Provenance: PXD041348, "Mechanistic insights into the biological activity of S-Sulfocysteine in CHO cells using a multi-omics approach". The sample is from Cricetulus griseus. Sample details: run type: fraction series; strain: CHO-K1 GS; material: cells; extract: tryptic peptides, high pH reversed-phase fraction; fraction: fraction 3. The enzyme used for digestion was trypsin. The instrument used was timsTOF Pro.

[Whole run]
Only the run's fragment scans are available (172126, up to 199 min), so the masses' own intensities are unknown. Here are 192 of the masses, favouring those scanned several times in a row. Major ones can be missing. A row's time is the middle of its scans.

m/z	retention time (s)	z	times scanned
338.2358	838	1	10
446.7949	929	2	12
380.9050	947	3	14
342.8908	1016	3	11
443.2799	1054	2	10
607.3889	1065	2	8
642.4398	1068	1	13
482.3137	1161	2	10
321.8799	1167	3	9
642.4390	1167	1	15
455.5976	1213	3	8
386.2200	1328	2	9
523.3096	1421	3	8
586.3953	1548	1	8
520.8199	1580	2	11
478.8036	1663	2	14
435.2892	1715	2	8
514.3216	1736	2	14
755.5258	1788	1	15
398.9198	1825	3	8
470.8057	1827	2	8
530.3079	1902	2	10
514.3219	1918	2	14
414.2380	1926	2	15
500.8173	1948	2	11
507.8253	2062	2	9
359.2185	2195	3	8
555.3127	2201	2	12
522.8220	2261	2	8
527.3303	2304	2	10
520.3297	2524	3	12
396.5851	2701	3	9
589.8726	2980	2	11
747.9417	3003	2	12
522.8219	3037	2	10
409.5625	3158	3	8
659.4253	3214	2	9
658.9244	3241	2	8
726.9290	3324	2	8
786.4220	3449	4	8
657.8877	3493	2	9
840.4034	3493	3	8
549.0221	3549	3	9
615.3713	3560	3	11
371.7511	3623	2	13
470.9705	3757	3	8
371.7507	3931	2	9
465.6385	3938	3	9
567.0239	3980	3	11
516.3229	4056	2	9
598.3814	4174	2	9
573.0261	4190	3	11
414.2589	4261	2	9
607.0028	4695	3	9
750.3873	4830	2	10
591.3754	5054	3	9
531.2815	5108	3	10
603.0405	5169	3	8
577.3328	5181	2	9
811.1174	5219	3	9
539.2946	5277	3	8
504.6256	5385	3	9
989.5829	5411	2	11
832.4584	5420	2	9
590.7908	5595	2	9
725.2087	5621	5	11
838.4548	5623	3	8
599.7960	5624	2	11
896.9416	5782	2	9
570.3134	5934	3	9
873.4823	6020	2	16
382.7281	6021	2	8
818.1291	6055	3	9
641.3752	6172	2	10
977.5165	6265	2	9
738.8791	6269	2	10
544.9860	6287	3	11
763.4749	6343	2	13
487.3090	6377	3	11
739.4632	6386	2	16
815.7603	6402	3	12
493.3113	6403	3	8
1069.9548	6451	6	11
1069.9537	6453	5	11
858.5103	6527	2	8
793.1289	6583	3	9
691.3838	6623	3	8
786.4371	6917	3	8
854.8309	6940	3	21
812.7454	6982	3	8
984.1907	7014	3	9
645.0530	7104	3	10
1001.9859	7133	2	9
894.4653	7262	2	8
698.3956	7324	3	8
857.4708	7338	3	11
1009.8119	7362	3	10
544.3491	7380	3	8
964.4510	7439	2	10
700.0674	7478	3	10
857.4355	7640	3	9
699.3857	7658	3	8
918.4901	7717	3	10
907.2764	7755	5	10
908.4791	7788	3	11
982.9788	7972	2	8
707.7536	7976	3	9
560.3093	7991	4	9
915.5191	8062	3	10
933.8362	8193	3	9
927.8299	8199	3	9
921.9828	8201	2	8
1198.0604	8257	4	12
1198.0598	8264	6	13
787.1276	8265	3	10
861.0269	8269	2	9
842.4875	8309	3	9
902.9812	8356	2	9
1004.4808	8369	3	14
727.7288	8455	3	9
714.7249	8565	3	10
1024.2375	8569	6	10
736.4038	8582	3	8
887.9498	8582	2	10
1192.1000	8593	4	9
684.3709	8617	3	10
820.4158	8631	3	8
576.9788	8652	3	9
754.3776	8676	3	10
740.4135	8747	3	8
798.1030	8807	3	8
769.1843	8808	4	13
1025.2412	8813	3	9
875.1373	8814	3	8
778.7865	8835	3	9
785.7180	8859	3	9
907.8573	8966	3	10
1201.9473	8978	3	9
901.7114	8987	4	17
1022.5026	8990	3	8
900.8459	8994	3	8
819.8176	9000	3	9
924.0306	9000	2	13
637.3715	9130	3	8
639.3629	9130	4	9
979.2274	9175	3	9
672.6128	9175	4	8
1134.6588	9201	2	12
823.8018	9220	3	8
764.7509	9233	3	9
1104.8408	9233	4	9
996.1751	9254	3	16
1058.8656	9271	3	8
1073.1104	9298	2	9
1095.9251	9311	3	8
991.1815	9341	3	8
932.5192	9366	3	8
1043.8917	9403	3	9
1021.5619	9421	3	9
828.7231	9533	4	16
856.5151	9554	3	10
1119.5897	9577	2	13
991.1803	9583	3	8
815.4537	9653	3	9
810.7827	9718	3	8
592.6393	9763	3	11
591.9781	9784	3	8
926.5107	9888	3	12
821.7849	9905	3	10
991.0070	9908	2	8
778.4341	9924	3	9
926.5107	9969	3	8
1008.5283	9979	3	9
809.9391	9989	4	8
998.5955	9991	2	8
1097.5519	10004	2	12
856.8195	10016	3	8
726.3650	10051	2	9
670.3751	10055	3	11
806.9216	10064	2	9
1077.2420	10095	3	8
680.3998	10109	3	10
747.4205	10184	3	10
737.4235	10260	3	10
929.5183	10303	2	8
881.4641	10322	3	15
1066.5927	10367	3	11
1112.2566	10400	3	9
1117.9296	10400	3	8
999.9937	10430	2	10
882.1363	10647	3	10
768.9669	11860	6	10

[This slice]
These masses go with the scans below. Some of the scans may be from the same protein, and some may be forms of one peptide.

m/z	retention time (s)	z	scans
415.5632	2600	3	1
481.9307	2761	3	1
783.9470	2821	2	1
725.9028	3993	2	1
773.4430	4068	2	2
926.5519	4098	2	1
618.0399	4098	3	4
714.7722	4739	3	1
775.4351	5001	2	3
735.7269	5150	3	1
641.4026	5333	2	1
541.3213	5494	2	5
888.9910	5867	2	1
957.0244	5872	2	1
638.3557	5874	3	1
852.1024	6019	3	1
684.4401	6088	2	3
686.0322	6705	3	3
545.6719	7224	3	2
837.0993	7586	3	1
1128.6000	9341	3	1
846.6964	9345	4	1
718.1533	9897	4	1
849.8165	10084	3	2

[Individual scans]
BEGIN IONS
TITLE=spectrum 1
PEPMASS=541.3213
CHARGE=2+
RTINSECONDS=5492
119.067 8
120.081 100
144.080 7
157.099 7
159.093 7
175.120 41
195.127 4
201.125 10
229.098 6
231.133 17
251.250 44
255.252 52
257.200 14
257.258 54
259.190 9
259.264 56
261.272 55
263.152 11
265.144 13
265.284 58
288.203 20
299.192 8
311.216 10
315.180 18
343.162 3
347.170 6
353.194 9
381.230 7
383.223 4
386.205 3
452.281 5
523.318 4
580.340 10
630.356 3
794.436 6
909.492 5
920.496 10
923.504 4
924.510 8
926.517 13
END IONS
Top hit: (+304.21)-FAGVDIR, confident, 98%
From: Small ribosomal subunit protein uS9 (Rps16, A0A061HTB4)
Assigned peaks:
- imm(F), 120.081
- y1, 175.120
- y2, 288.203
- internal-AGVD, 343.162
- y3-NH3, 386.205
- b1, 452.281
- b2, 523.318
- b3, 580.340
- y6, 630.356
- b5, 794.436

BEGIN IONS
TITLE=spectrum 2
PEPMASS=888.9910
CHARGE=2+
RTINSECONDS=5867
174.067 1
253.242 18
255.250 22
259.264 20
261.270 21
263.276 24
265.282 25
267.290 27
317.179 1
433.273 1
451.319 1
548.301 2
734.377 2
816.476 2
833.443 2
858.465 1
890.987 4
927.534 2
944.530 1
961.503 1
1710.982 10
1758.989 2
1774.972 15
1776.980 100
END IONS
Top hit: (+304.21)-QDWVQTYTK(+304.21), fairly confident, 90%
From: C-C motif chemokine (LOC100763833, G3GTT2)
Assigned peaks:
- b1, 433.273
- y1, 451.319
- b2, 548.301
- b3, 734.377
- y4, 816.476
- b4, 833.443
- y5, 944.530
- b5, 961.503
- parent, 1776.980

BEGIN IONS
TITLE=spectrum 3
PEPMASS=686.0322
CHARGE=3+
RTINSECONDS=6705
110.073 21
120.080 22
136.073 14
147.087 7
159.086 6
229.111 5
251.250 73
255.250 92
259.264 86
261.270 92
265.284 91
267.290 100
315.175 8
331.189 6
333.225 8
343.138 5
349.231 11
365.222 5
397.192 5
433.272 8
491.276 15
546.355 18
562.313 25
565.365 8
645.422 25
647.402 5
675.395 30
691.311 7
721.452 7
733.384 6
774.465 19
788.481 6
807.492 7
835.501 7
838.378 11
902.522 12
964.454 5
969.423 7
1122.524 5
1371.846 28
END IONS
Top hit: (+304.21)-IFVGNVSAAC(+57.02)TSQELR, fairly confident, 90%
From: RNA-binding protein 14 (LOC100757535, A0A061I8L8)
Assigned peaks:
- imm(F), 120.080
- b2, 565.365
- b4, 721.452
- y6, 733.384
- b5, 835.501
- y8, 964.454
- y10, 1122.524

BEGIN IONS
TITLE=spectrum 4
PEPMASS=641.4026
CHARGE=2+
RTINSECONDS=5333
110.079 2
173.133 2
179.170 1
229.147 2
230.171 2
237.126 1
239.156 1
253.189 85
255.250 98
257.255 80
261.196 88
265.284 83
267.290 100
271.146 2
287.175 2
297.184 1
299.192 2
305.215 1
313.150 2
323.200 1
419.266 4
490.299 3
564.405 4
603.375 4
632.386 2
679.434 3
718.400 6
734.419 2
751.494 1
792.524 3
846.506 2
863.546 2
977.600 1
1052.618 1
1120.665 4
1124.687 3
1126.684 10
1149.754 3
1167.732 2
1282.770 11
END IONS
Top hit: (+304.21)-GGALDIK(+304.21), fairly confident, 90%
From: Glutamate receptor (Grid2, A0A8C2LXN6)
Assigned peaks:
- cleaved tag, 305.215
- b3, 490.299
- y2, 564.405
- b4, 603.375
- y3, 679.434
- b5, 718.400
- y4, 792.524
- y5, 863.546

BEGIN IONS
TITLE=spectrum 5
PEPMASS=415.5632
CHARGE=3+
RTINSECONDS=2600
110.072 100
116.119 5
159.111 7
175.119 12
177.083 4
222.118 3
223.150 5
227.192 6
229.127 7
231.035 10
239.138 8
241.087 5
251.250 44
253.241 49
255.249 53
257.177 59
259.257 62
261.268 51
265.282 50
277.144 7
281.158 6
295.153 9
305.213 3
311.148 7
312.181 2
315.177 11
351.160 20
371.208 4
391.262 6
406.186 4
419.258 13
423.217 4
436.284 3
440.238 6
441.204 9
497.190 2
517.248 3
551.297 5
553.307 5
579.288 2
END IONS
Top hit: (+304.21)-NC(+57.02)LLQHR, fairly confident, 90%
From: Apoptotic protease-activating factor 1 (LOC100758500, A0A8C2MMH6)
Assigned peaks:
- imm(H), 110.072
- y1, 175.119
- y2-NH3, 295.153
- cleaved tag, 305.213
- y2, 312.181
- a1, 391.262
- b1, 419.258
- y3, 440.238
- a2, 551.297
- b2, 579.288

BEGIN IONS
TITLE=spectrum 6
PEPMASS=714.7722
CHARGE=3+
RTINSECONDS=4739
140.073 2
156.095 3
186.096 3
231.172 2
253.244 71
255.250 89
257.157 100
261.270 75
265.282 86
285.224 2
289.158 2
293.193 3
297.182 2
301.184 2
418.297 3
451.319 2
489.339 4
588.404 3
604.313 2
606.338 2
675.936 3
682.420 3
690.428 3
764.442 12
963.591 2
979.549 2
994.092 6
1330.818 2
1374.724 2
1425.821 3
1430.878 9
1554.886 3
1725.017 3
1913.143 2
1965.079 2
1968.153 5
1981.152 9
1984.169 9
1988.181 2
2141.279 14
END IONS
Top hit: (+304.21)-IAVQTEK(+304.21)PESK(+304.21), fairly confident, 90%
From: Inactive tyrosine-protein kinase PEAK1 (A0A8C2QQ06)
Assigned peaks:
- b1, 418.297
- y1, 451.319
- b2, 489.339
- b3, 588.404
- y4, 764.442
- y8, 1554.886
- y10, 1725.017

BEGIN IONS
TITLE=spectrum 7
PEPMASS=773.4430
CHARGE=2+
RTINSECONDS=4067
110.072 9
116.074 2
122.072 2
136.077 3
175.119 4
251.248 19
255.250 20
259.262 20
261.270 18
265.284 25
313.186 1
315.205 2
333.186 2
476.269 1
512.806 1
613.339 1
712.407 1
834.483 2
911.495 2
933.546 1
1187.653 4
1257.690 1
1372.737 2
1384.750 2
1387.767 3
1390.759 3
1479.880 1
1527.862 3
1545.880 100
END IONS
Top hit: (+304.21)-GGGHVAQIYAIR, fairly confident, 90%
From: Small ribosomal subunit protein uS9 (Rps16, A0A061HTB4)
Assigned peaks:
- imm(H), 110.072
- imm(Y), 136.077
- y1, 175.119
- b4, 613.339
- b5, 712.407
- y7, 834.483
- b7, 911.495
- y8, 933.546
- b9, 1187.653
- parent, 1545.880

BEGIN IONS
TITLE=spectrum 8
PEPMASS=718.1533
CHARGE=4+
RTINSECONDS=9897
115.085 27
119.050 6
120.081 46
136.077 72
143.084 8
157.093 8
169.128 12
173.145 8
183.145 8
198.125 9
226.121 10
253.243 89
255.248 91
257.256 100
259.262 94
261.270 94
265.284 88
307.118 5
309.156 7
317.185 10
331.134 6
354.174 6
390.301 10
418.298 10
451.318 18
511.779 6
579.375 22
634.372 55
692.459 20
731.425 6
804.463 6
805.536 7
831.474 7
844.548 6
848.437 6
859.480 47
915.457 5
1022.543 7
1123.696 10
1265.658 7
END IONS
Top hit: (+304.21)-ITDPQYFLDTPQQAAAILQK(+304.21), fairly confident, 90%
From: Putative hydroxypyruvate isomerase (Hyi, A0A9J7F9V6)
Assigned peaks:
- imm(F), 120.081
- imm(Y), 136.077
- internal-PQQ, 354.174
- a1, 390.301
- b1, 418.298
- y1, 451.318
- y2, 579.375
- b3, 634.372
- y3, 692.459
- b4, 731.425
- y4, 805.536
- b5, 859.480
- b6, 1022.543
- b8-NH3, 1265.658

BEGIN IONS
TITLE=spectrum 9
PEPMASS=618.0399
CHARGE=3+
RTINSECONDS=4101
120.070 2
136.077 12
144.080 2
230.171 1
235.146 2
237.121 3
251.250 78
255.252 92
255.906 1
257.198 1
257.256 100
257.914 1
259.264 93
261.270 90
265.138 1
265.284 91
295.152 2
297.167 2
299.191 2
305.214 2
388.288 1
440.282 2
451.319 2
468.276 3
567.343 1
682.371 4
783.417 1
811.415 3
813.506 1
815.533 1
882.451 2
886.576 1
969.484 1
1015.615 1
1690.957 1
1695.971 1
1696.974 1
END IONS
Top hit: (+304.21)-YVDEASK(+304.21)K(+304.21), fairly confident, 90%
From: Small ribosomal subunit protein uS9 (Rps16, A0A061HTB4)
Assigned peaks:
- imm(Y), 136.077
- cleaved tag, 305.214
- a1, 440.282
- y1, 451.319
- b1, 468.276
- b2, 567.343
- b3, 682.371
- a4, 783.417
- b4, 811.415
- b5, 882.451
- b6, 969.484

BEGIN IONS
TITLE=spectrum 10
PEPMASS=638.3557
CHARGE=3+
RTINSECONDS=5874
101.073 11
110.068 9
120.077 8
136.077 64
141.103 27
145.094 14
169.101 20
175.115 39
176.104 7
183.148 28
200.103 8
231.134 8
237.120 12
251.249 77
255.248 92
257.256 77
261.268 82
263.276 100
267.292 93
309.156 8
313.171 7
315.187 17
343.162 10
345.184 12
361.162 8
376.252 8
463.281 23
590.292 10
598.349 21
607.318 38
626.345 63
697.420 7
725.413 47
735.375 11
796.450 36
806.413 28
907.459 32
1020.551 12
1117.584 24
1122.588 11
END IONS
Top hit: (+304.21)-ASYVAPLTAQPATYR, confident, 99%
From: RNA-binding protein 14 (LOC100757535, A0A061I8L8)
Assigned peaks:
- imm(Y), 136.077
- b1, 376.252
- b2, 463.281
- y5-NH3, 590.292
- a3, 598.349
- y5, 607.318
- b3, 626.345
- a4, 697.420
- b4, 725.413
- y6, 735.375
- b5, 796.450
- y7, 806.413
- y8, 907.459
- y9, 1020.551

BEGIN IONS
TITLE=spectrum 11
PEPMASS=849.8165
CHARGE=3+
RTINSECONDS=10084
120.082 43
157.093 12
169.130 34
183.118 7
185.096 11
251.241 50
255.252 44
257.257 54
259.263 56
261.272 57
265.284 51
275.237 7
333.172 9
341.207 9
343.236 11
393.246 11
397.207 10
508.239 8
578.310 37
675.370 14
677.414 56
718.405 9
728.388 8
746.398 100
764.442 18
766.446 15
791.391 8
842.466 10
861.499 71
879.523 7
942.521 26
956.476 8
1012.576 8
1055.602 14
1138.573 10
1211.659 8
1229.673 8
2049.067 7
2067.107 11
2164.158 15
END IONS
Top hit: (+304.21)-YAAGVLAQENLVGLLEPINTR with an M+2 precursor, tentative, 55%
From: Putative hydroxypyruvate isomerase (Hyi, A0A9J7F9V6), if the peptide is right
Assigned peaks:
- b5, 766.446
- y7, 842.466
- b6-H2O, 861.499
- b6, 879.523
- y9, 1012.576

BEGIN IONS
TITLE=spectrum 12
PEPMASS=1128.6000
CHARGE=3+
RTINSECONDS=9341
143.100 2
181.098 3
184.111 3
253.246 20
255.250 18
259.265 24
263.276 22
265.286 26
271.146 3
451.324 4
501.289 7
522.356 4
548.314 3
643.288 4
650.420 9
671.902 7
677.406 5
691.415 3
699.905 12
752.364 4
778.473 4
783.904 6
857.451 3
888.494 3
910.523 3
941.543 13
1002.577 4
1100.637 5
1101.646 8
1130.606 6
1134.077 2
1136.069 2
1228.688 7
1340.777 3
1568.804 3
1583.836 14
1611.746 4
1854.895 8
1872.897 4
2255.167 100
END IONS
Top hit: (+304.21)-QPFPNIVQLGLC(+57.02)EPETSEVYQQAK(+304.21), fairly confident, 90%
From: Apoptotic protease-activating factor 1 (LOC100758500, A0A8C2MMH6)
Assigned peaks:
- y1, 451.324
- y2, 522.356
- y3, 650.420
- b3, 677.406
- y4, 778.473
- y11-NH3^2, 783.904
- b5, 888.494
- y5, 941.543
- b7, 1100.637
- y17-NH3^2, 1134.077
- b8, 1228.688
- y11, 1583.836
- y13-H2O, 1854.895
- y13, 1872.897

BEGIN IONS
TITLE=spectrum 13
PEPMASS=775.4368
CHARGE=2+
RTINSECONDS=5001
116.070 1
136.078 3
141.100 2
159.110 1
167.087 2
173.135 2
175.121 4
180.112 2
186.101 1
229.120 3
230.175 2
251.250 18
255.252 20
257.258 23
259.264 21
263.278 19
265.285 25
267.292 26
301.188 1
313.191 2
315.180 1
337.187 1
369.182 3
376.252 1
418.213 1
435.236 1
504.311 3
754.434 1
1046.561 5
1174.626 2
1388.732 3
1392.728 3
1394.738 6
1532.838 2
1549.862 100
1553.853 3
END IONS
Top hit: (+304.21)-AQPSVSLGAPYR, fairly confident, 90%
From: RNA-binding protein 14 (LOC100757535, A0A061I8L8)
Assigned peaks:
- imm(Y), 136.078
- y1, 175.121
- b1, 376.252
- y3-NH3, 418.213
- y3, 435.236
- b2, 504.311
- y10, 1046.561
- y11, 1174.626
- parent, 1549.862

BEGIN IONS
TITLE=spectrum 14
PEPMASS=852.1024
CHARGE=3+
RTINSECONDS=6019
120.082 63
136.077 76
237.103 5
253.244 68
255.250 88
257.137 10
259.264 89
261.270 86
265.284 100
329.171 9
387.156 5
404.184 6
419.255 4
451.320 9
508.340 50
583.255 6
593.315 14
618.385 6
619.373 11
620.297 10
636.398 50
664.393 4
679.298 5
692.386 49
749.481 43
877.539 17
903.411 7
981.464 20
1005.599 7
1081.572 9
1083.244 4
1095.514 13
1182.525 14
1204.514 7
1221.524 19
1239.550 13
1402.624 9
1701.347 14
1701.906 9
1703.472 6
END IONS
Top hit: (+304.21)-NSSVC(+57.02)ENSGYFQQLQGK(+304.21), confident, 99%
From: 5'-nucleotidase (Nt5c3b, G3HLV2)
Assigned peaks:
- imm(F), 120.082
- imm(Y), 136.077
- b1, 419.255
- y1, 451.320
- y2, 508.340
- b3, 593.315
- y3-H2O, 618.385
- y3-NH3, 619.373
- y3, 636.398
- a4, 664.393
- b4, 692.386
- y4, 749.481
- y5, 877.539
- b6, 981.464
- y6, 1005.599
- b7, 1095.514
- b8, 1182.525
- b9, 1239.550
- b10, 1402.624

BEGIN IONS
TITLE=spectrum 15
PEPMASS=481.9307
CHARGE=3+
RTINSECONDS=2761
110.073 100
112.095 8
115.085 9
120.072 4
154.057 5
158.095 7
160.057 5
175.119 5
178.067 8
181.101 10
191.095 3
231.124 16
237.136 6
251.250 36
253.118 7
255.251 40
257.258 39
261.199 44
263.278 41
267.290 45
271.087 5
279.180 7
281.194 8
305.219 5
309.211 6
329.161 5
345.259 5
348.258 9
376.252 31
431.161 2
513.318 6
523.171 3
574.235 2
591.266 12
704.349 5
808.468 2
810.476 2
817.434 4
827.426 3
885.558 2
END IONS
Top hit: (+304.21)-AHNLLC(+57.02)QQR, confident, 99%
From: 5'-nucleotidase (Nt5c3b, G3HLV2)
Assigned peaks:
- imm(H), 110.073
- y1-NH3, 158.095
- y1, 175.119
- a1, 348.258
- b1, 376.252
- y4-NH3, 574.235
- y4, 591.266
- y5, 704.349
- y6, 817.434

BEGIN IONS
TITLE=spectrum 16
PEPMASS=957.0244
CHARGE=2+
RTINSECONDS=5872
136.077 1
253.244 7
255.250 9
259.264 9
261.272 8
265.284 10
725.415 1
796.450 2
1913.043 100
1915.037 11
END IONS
Top hit: (+304.21)-ASYVAPLTAQPATYR, tentative, 60%
From: RNA-binding protein 14 (LOC100757535, A0A061I8L8), if the peptide is right
Assigned peaks:
- imm(Y), 136.077
- b4, 725.415
- b5, 796.450
- parent, 1913.043

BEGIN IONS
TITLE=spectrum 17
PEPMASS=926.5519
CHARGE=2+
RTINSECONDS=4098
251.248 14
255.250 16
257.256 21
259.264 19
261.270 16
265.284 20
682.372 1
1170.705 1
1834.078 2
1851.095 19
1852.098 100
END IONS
Top hit: (+304.21)-YVDEASK(+304.21)K(+304.21), tentative, 60%
From: Small ribosomal subunit protein uS9 (Rps16, A0A061HTB4), if the peptide is right
Assigned peaks:
- b3, 682.372
- parent, 1852.098

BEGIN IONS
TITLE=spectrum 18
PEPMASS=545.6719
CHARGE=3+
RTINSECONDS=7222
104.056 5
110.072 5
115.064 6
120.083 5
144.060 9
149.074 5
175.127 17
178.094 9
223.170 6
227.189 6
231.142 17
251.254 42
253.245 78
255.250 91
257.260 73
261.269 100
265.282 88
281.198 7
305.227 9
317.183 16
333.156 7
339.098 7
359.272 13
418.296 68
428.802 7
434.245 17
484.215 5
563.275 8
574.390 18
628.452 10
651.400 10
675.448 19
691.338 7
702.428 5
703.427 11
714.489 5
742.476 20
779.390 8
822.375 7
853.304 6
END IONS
Top hit: (+304.21)-LPLNIEEAK(+304.21), fairly confident, 90%
From: Apoptotic protease-activating factor 1 (LOC100758500, A0A8C2MMH6)
Assigned peaks:
- b1, 418.296
- y3, 651.400
- b4, 742.476
Further peaks fit a co-eluting peptide: (+304.21)-LVGEIMQETGTR (3+), giving y5 563.275, b3 574.390, y6 691.338, b4 703.427, y7 822.375

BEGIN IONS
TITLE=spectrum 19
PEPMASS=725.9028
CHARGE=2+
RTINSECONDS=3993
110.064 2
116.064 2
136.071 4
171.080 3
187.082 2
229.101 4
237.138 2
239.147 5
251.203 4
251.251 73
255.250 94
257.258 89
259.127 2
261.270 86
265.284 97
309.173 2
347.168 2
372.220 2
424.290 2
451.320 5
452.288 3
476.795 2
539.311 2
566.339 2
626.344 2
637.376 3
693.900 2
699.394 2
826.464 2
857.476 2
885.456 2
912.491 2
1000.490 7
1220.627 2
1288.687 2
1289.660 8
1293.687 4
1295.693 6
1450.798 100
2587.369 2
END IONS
Top hit: (+304.21)-FSSTSADK(+304.21), fairly confident, 90%
From: Apoptotic protease-activating factor 1 (LOC100758500, A0A8C2MMH6)
Assigned peaks:
- a1, 424.290
- y1, 451.320
- b1, 452.288
- b2, 539.311
- y2, 566.339
- b3, 626.344
- y3, 637.376
- b6, 885.456
- y6, 912.491
- b7, 1000.490
- parent, 1450.798

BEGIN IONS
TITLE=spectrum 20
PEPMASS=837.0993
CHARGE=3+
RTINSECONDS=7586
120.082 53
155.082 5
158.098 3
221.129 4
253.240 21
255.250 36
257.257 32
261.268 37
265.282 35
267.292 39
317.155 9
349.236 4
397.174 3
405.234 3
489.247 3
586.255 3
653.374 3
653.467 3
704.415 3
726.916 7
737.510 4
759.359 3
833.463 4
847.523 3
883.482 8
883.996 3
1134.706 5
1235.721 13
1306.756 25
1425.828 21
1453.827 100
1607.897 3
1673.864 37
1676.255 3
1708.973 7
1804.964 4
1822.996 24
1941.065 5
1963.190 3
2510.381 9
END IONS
Top hit: (+304.21)-K(+304.21)PGAGDTAFPGTGGFSATFD, fairly confident, 90%
From: RNA-binding protein 14 (LOC100757535, A0A061I8L8)
Assigned peaks:
- imm(F), 120.082
- internal-PG, 155.082
- b1, 737.510
- b13^2, 883.482
- b7, 1235.721
- b8, 1306.756
- a9, 1425.828
- b9, 1453.827
- b11, 1607.897
- b12, 1708.973
- b14-H2O, 1804.964
- b14, 1822.996

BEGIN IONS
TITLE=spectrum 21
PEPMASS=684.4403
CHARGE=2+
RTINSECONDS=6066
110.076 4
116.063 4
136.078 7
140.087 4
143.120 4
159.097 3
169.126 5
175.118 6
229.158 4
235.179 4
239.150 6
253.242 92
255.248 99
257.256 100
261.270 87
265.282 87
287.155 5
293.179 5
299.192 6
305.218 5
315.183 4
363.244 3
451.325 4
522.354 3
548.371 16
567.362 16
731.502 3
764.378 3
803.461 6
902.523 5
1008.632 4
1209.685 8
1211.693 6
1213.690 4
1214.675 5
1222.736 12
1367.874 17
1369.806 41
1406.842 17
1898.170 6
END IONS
Top hit: (+304.21)-ILISDAK(+304.21), leaning, 65%
From: Inactive tyrosine-protein kinase PEAK1 (A0A8C2QQ06), if the peptide is right
Assigned peaks:
- y1, 451.325
- y2, 522.354
- b4, 731.502
- parent, 1367.874

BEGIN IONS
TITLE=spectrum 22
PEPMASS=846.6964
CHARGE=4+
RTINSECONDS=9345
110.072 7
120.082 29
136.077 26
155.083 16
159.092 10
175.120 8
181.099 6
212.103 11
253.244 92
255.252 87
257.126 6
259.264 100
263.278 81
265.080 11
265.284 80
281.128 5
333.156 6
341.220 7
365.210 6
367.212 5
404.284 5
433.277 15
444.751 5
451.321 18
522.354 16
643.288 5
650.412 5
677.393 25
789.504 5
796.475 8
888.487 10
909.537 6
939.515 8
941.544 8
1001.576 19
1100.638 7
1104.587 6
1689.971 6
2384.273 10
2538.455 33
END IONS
Same neutral mass as scan 12, in a different charge state and at about the same time. Recurring here: scan 12's b3, b5, b7, y1, y2, y3 and y5.
Top hit: (+304.21)-QPFPNIVQLGLC(+57.02)EPETSEVYQQAK(+304.21), fairly confident, 90%
From: Apoptotic protease-activating factor 1 (LOC100758500, A0A8C2MMH6)
Assigned peaks:
- imm(F), 120.082
- imm(Y), 136.077
- internal-IVQ, 341.220
- b1, 433.277
- y1, 451.321
- y2, 522.354
- internal-PETSEV, 643.288
- y3, 650.412
- b3, 677.393
- b5, 888.487
- y5, 941.544
- b6, 1001.576
- b7, 1100.638

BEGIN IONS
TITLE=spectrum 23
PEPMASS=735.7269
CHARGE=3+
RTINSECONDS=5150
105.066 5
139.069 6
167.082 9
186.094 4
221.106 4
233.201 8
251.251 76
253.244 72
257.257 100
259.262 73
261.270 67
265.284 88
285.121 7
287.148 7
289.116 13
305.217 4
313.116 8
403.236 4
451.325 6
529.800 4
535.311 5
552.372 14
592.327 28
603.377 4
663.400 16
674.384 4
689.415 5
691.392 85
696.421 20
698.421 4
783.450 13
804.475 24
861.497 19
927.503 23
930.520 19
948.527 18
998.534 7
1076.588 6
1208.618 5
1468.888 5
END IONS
Top hit: (+304.21)-TEGVLGSQMAGSSGSTK(+304.21), confident, 99%
From: Inactive tyrosine-protein kinase PEAK1 (A0A8C2QQ06)
Assigned peaks:
- y2, 552.372
- b3, 592.327
- a4, 663.400
- b4, 691.392
- y4, 696.421
- y5, 783.450
- b5, 804.475
- b6, 861.497
- y7, 927.503
- b7-H2O, 930.520
- b7, 948.527
- y8, 998.534
- b8, 1076.588

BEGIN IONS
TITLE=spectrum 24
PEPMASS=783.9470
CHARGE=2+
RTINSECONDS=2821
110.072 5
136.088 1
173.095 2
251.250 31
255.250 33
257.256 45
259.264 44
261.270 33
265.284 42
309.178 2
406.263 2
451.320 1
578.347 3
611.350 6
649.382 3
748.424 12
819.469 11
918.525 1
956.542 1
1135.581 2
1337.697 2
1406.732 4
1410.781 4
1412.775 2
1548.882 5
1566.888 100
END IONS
Top hit: (+304.21)-TATAVAHC(+57.02)K(+304.21), fairly confident, 90%
From: Small ribosomal subunit protein uS9 (Rps16, A0A061HTB4)
Assigned peaks:
- imm(H), 110.072
- b1, 406.263
- y1, 451.320
- b3, 578.347
- y2, 611.350
- b4, 649.382
- y5, 918.525
- b7, 956.542
- parent, 1566.888

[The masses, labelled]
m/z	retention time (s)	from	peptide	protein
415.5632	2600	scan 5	(+304.21)-NC(+57.02)LLQHR	Apoptotic protease-activating factor 1 (A0A8C2MMH6)
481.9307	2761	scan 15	(+304.21)-AHNLLC(+57.02)QQR	Nt5c3b
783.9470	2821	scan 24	(+304.21)-TATAVAHC(+57.02)K(+304.21)	Rps16
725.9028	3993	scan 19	(+304.21)-FSSTSADK(+304.21)	Apoptotic protease-activating factor 1 (A0A8C2MMH6)
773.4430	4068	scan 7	(+304.21)-GGGHVAQIYAIR	Rps16
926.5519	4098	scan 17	(+304.21)-YVDEASK(+304.21)K(+304.21) (uncertain)	Rps16, if the peptide is right
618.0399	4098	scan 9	(+304.21)-YVDEASK(+304.21)K(+304.21)	Rps16
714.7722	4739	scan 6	(+304.21)-IAVQTEK(+304.21)PESK(+304.21)	Inactive tyrosine-protein kinase PEAK1 (A0A8C2QQ06)
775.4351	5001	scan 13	(+304.21)-AQPSVSLGAPYR	RNA-binding protein 14 (A0A061I8L8)
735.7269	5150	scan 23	(+304.21)-TEGVLGSQMAGSSGSTK(+304.21)	Inactive tyrosine-protein kinase PEAK1 (A0A8C2QQ06)
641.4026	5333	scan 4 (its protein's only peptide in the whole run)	(+304.21)-GGALDIK(+304.21)	Grid2 (rests on one peptide)
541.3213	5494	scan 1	(+304.21)-FAGVDIR	Rps16
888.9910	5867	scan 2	(+304.21)-QDWVQTYTK(+304.21)	C-C motif chemokine (G3GTT2)
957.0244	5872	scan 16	(+304.21)-ASYVAPLTAQPATYR (uncertain)	RNA-binding protein 14 (A0A061I8L8), if the peptide is right
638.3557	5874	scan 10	(+304.21)-ASYVAPLTAQPATYR	RNA-binding protein 14 (A0A061I8L8)
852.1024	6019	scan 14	(+304.21)-NSSVC(+57.02)ENSGYFQQLQGK(+304.21)	Nt5c3b
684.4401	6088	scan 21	(+304.21)-ILISDAK(+304.21) (uncertain)	Inactive tyrosine-protein kinase PEAK1 (A0A8C2QQ06), if the peptide is right
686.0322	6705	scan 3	(+304.21)-IFVGNVSAAC(+57.02)TSQELR	RNA-binding protein 14 (A0A061I8L8)
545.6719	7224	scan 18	(+304.21)-LPLNIEEAK(+304.21)	Apoptotic protease-activating factor 1 (A0A8C2MMH6)
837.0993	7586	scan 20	(+304.21)-K(+304.21)PGAGDTAFPGTGGFSATFD	RNA-binding protein 14 (A0A061I8L8)
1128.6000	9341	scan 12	(+304.21)-QPFPNIVQLGLC(+57.02)EPETSEVYQQAK(+304.21)	Apoptotic protease-activating factor 1 (A0A8C2MMH6)
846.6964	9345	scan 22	(+304.21)-QPFPNIVQLGLC(+57.02)EPETSEVYQQAK(+304.21)	Apoptotic protease-activating factor 1 (A0A8C2MMH6)
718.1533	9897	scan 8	(+304.21)-ITDPQYFLDTPQQAAAILQK(+304.21)	Hyi
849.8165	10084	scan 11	(+304.21)-YAAGVLAQENLVGLLEPINTR with an M+2 precursor (uncertain)	Hyi, if the peptide is right

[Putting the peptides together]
- Scans 1, 7, 9 and 24: 4 peptides of Small ribosomal subunit protein uS9 (Rps16, A0A061HTB4). These scans cover residues 18-26, 63-69, 74-85 and 99-106 of its 146 residues. Scan 17 may belong here too.
- Scans 3, 10, 13 and 20: 4 peptides of RNA-binding protein 14 (LOC100757535, A0A061I8L8). These scans cover residues 81-96, 167-186, 224-238 and 275-286 of its 669 residues. Scan 16 may belong here too.
- Scans 5, 12, 18, 19 and 22: 4 peptides of Apoptotic protease-activating factor 1 (LOC100758500, A0A8C2MMH6). These scans cover residues 7-13, 216-224, 558-581 and 1100-1107 of its 1249 residues.
- Scans 6 and 23: 2 peptides of Inactive tyrosine-protein kinase PEAK1 (A0A8C2QQ06). These scans cover residues 429-439 and 742-758 of its 1735 residues. Scan 21 may belong here too.
- Scans 14 and 15: 2 peptides of 5'-nucleotidase (Nt5c3b, G3HLV2). These scans cover residues 109-117 and 206-222 of its 300 residues.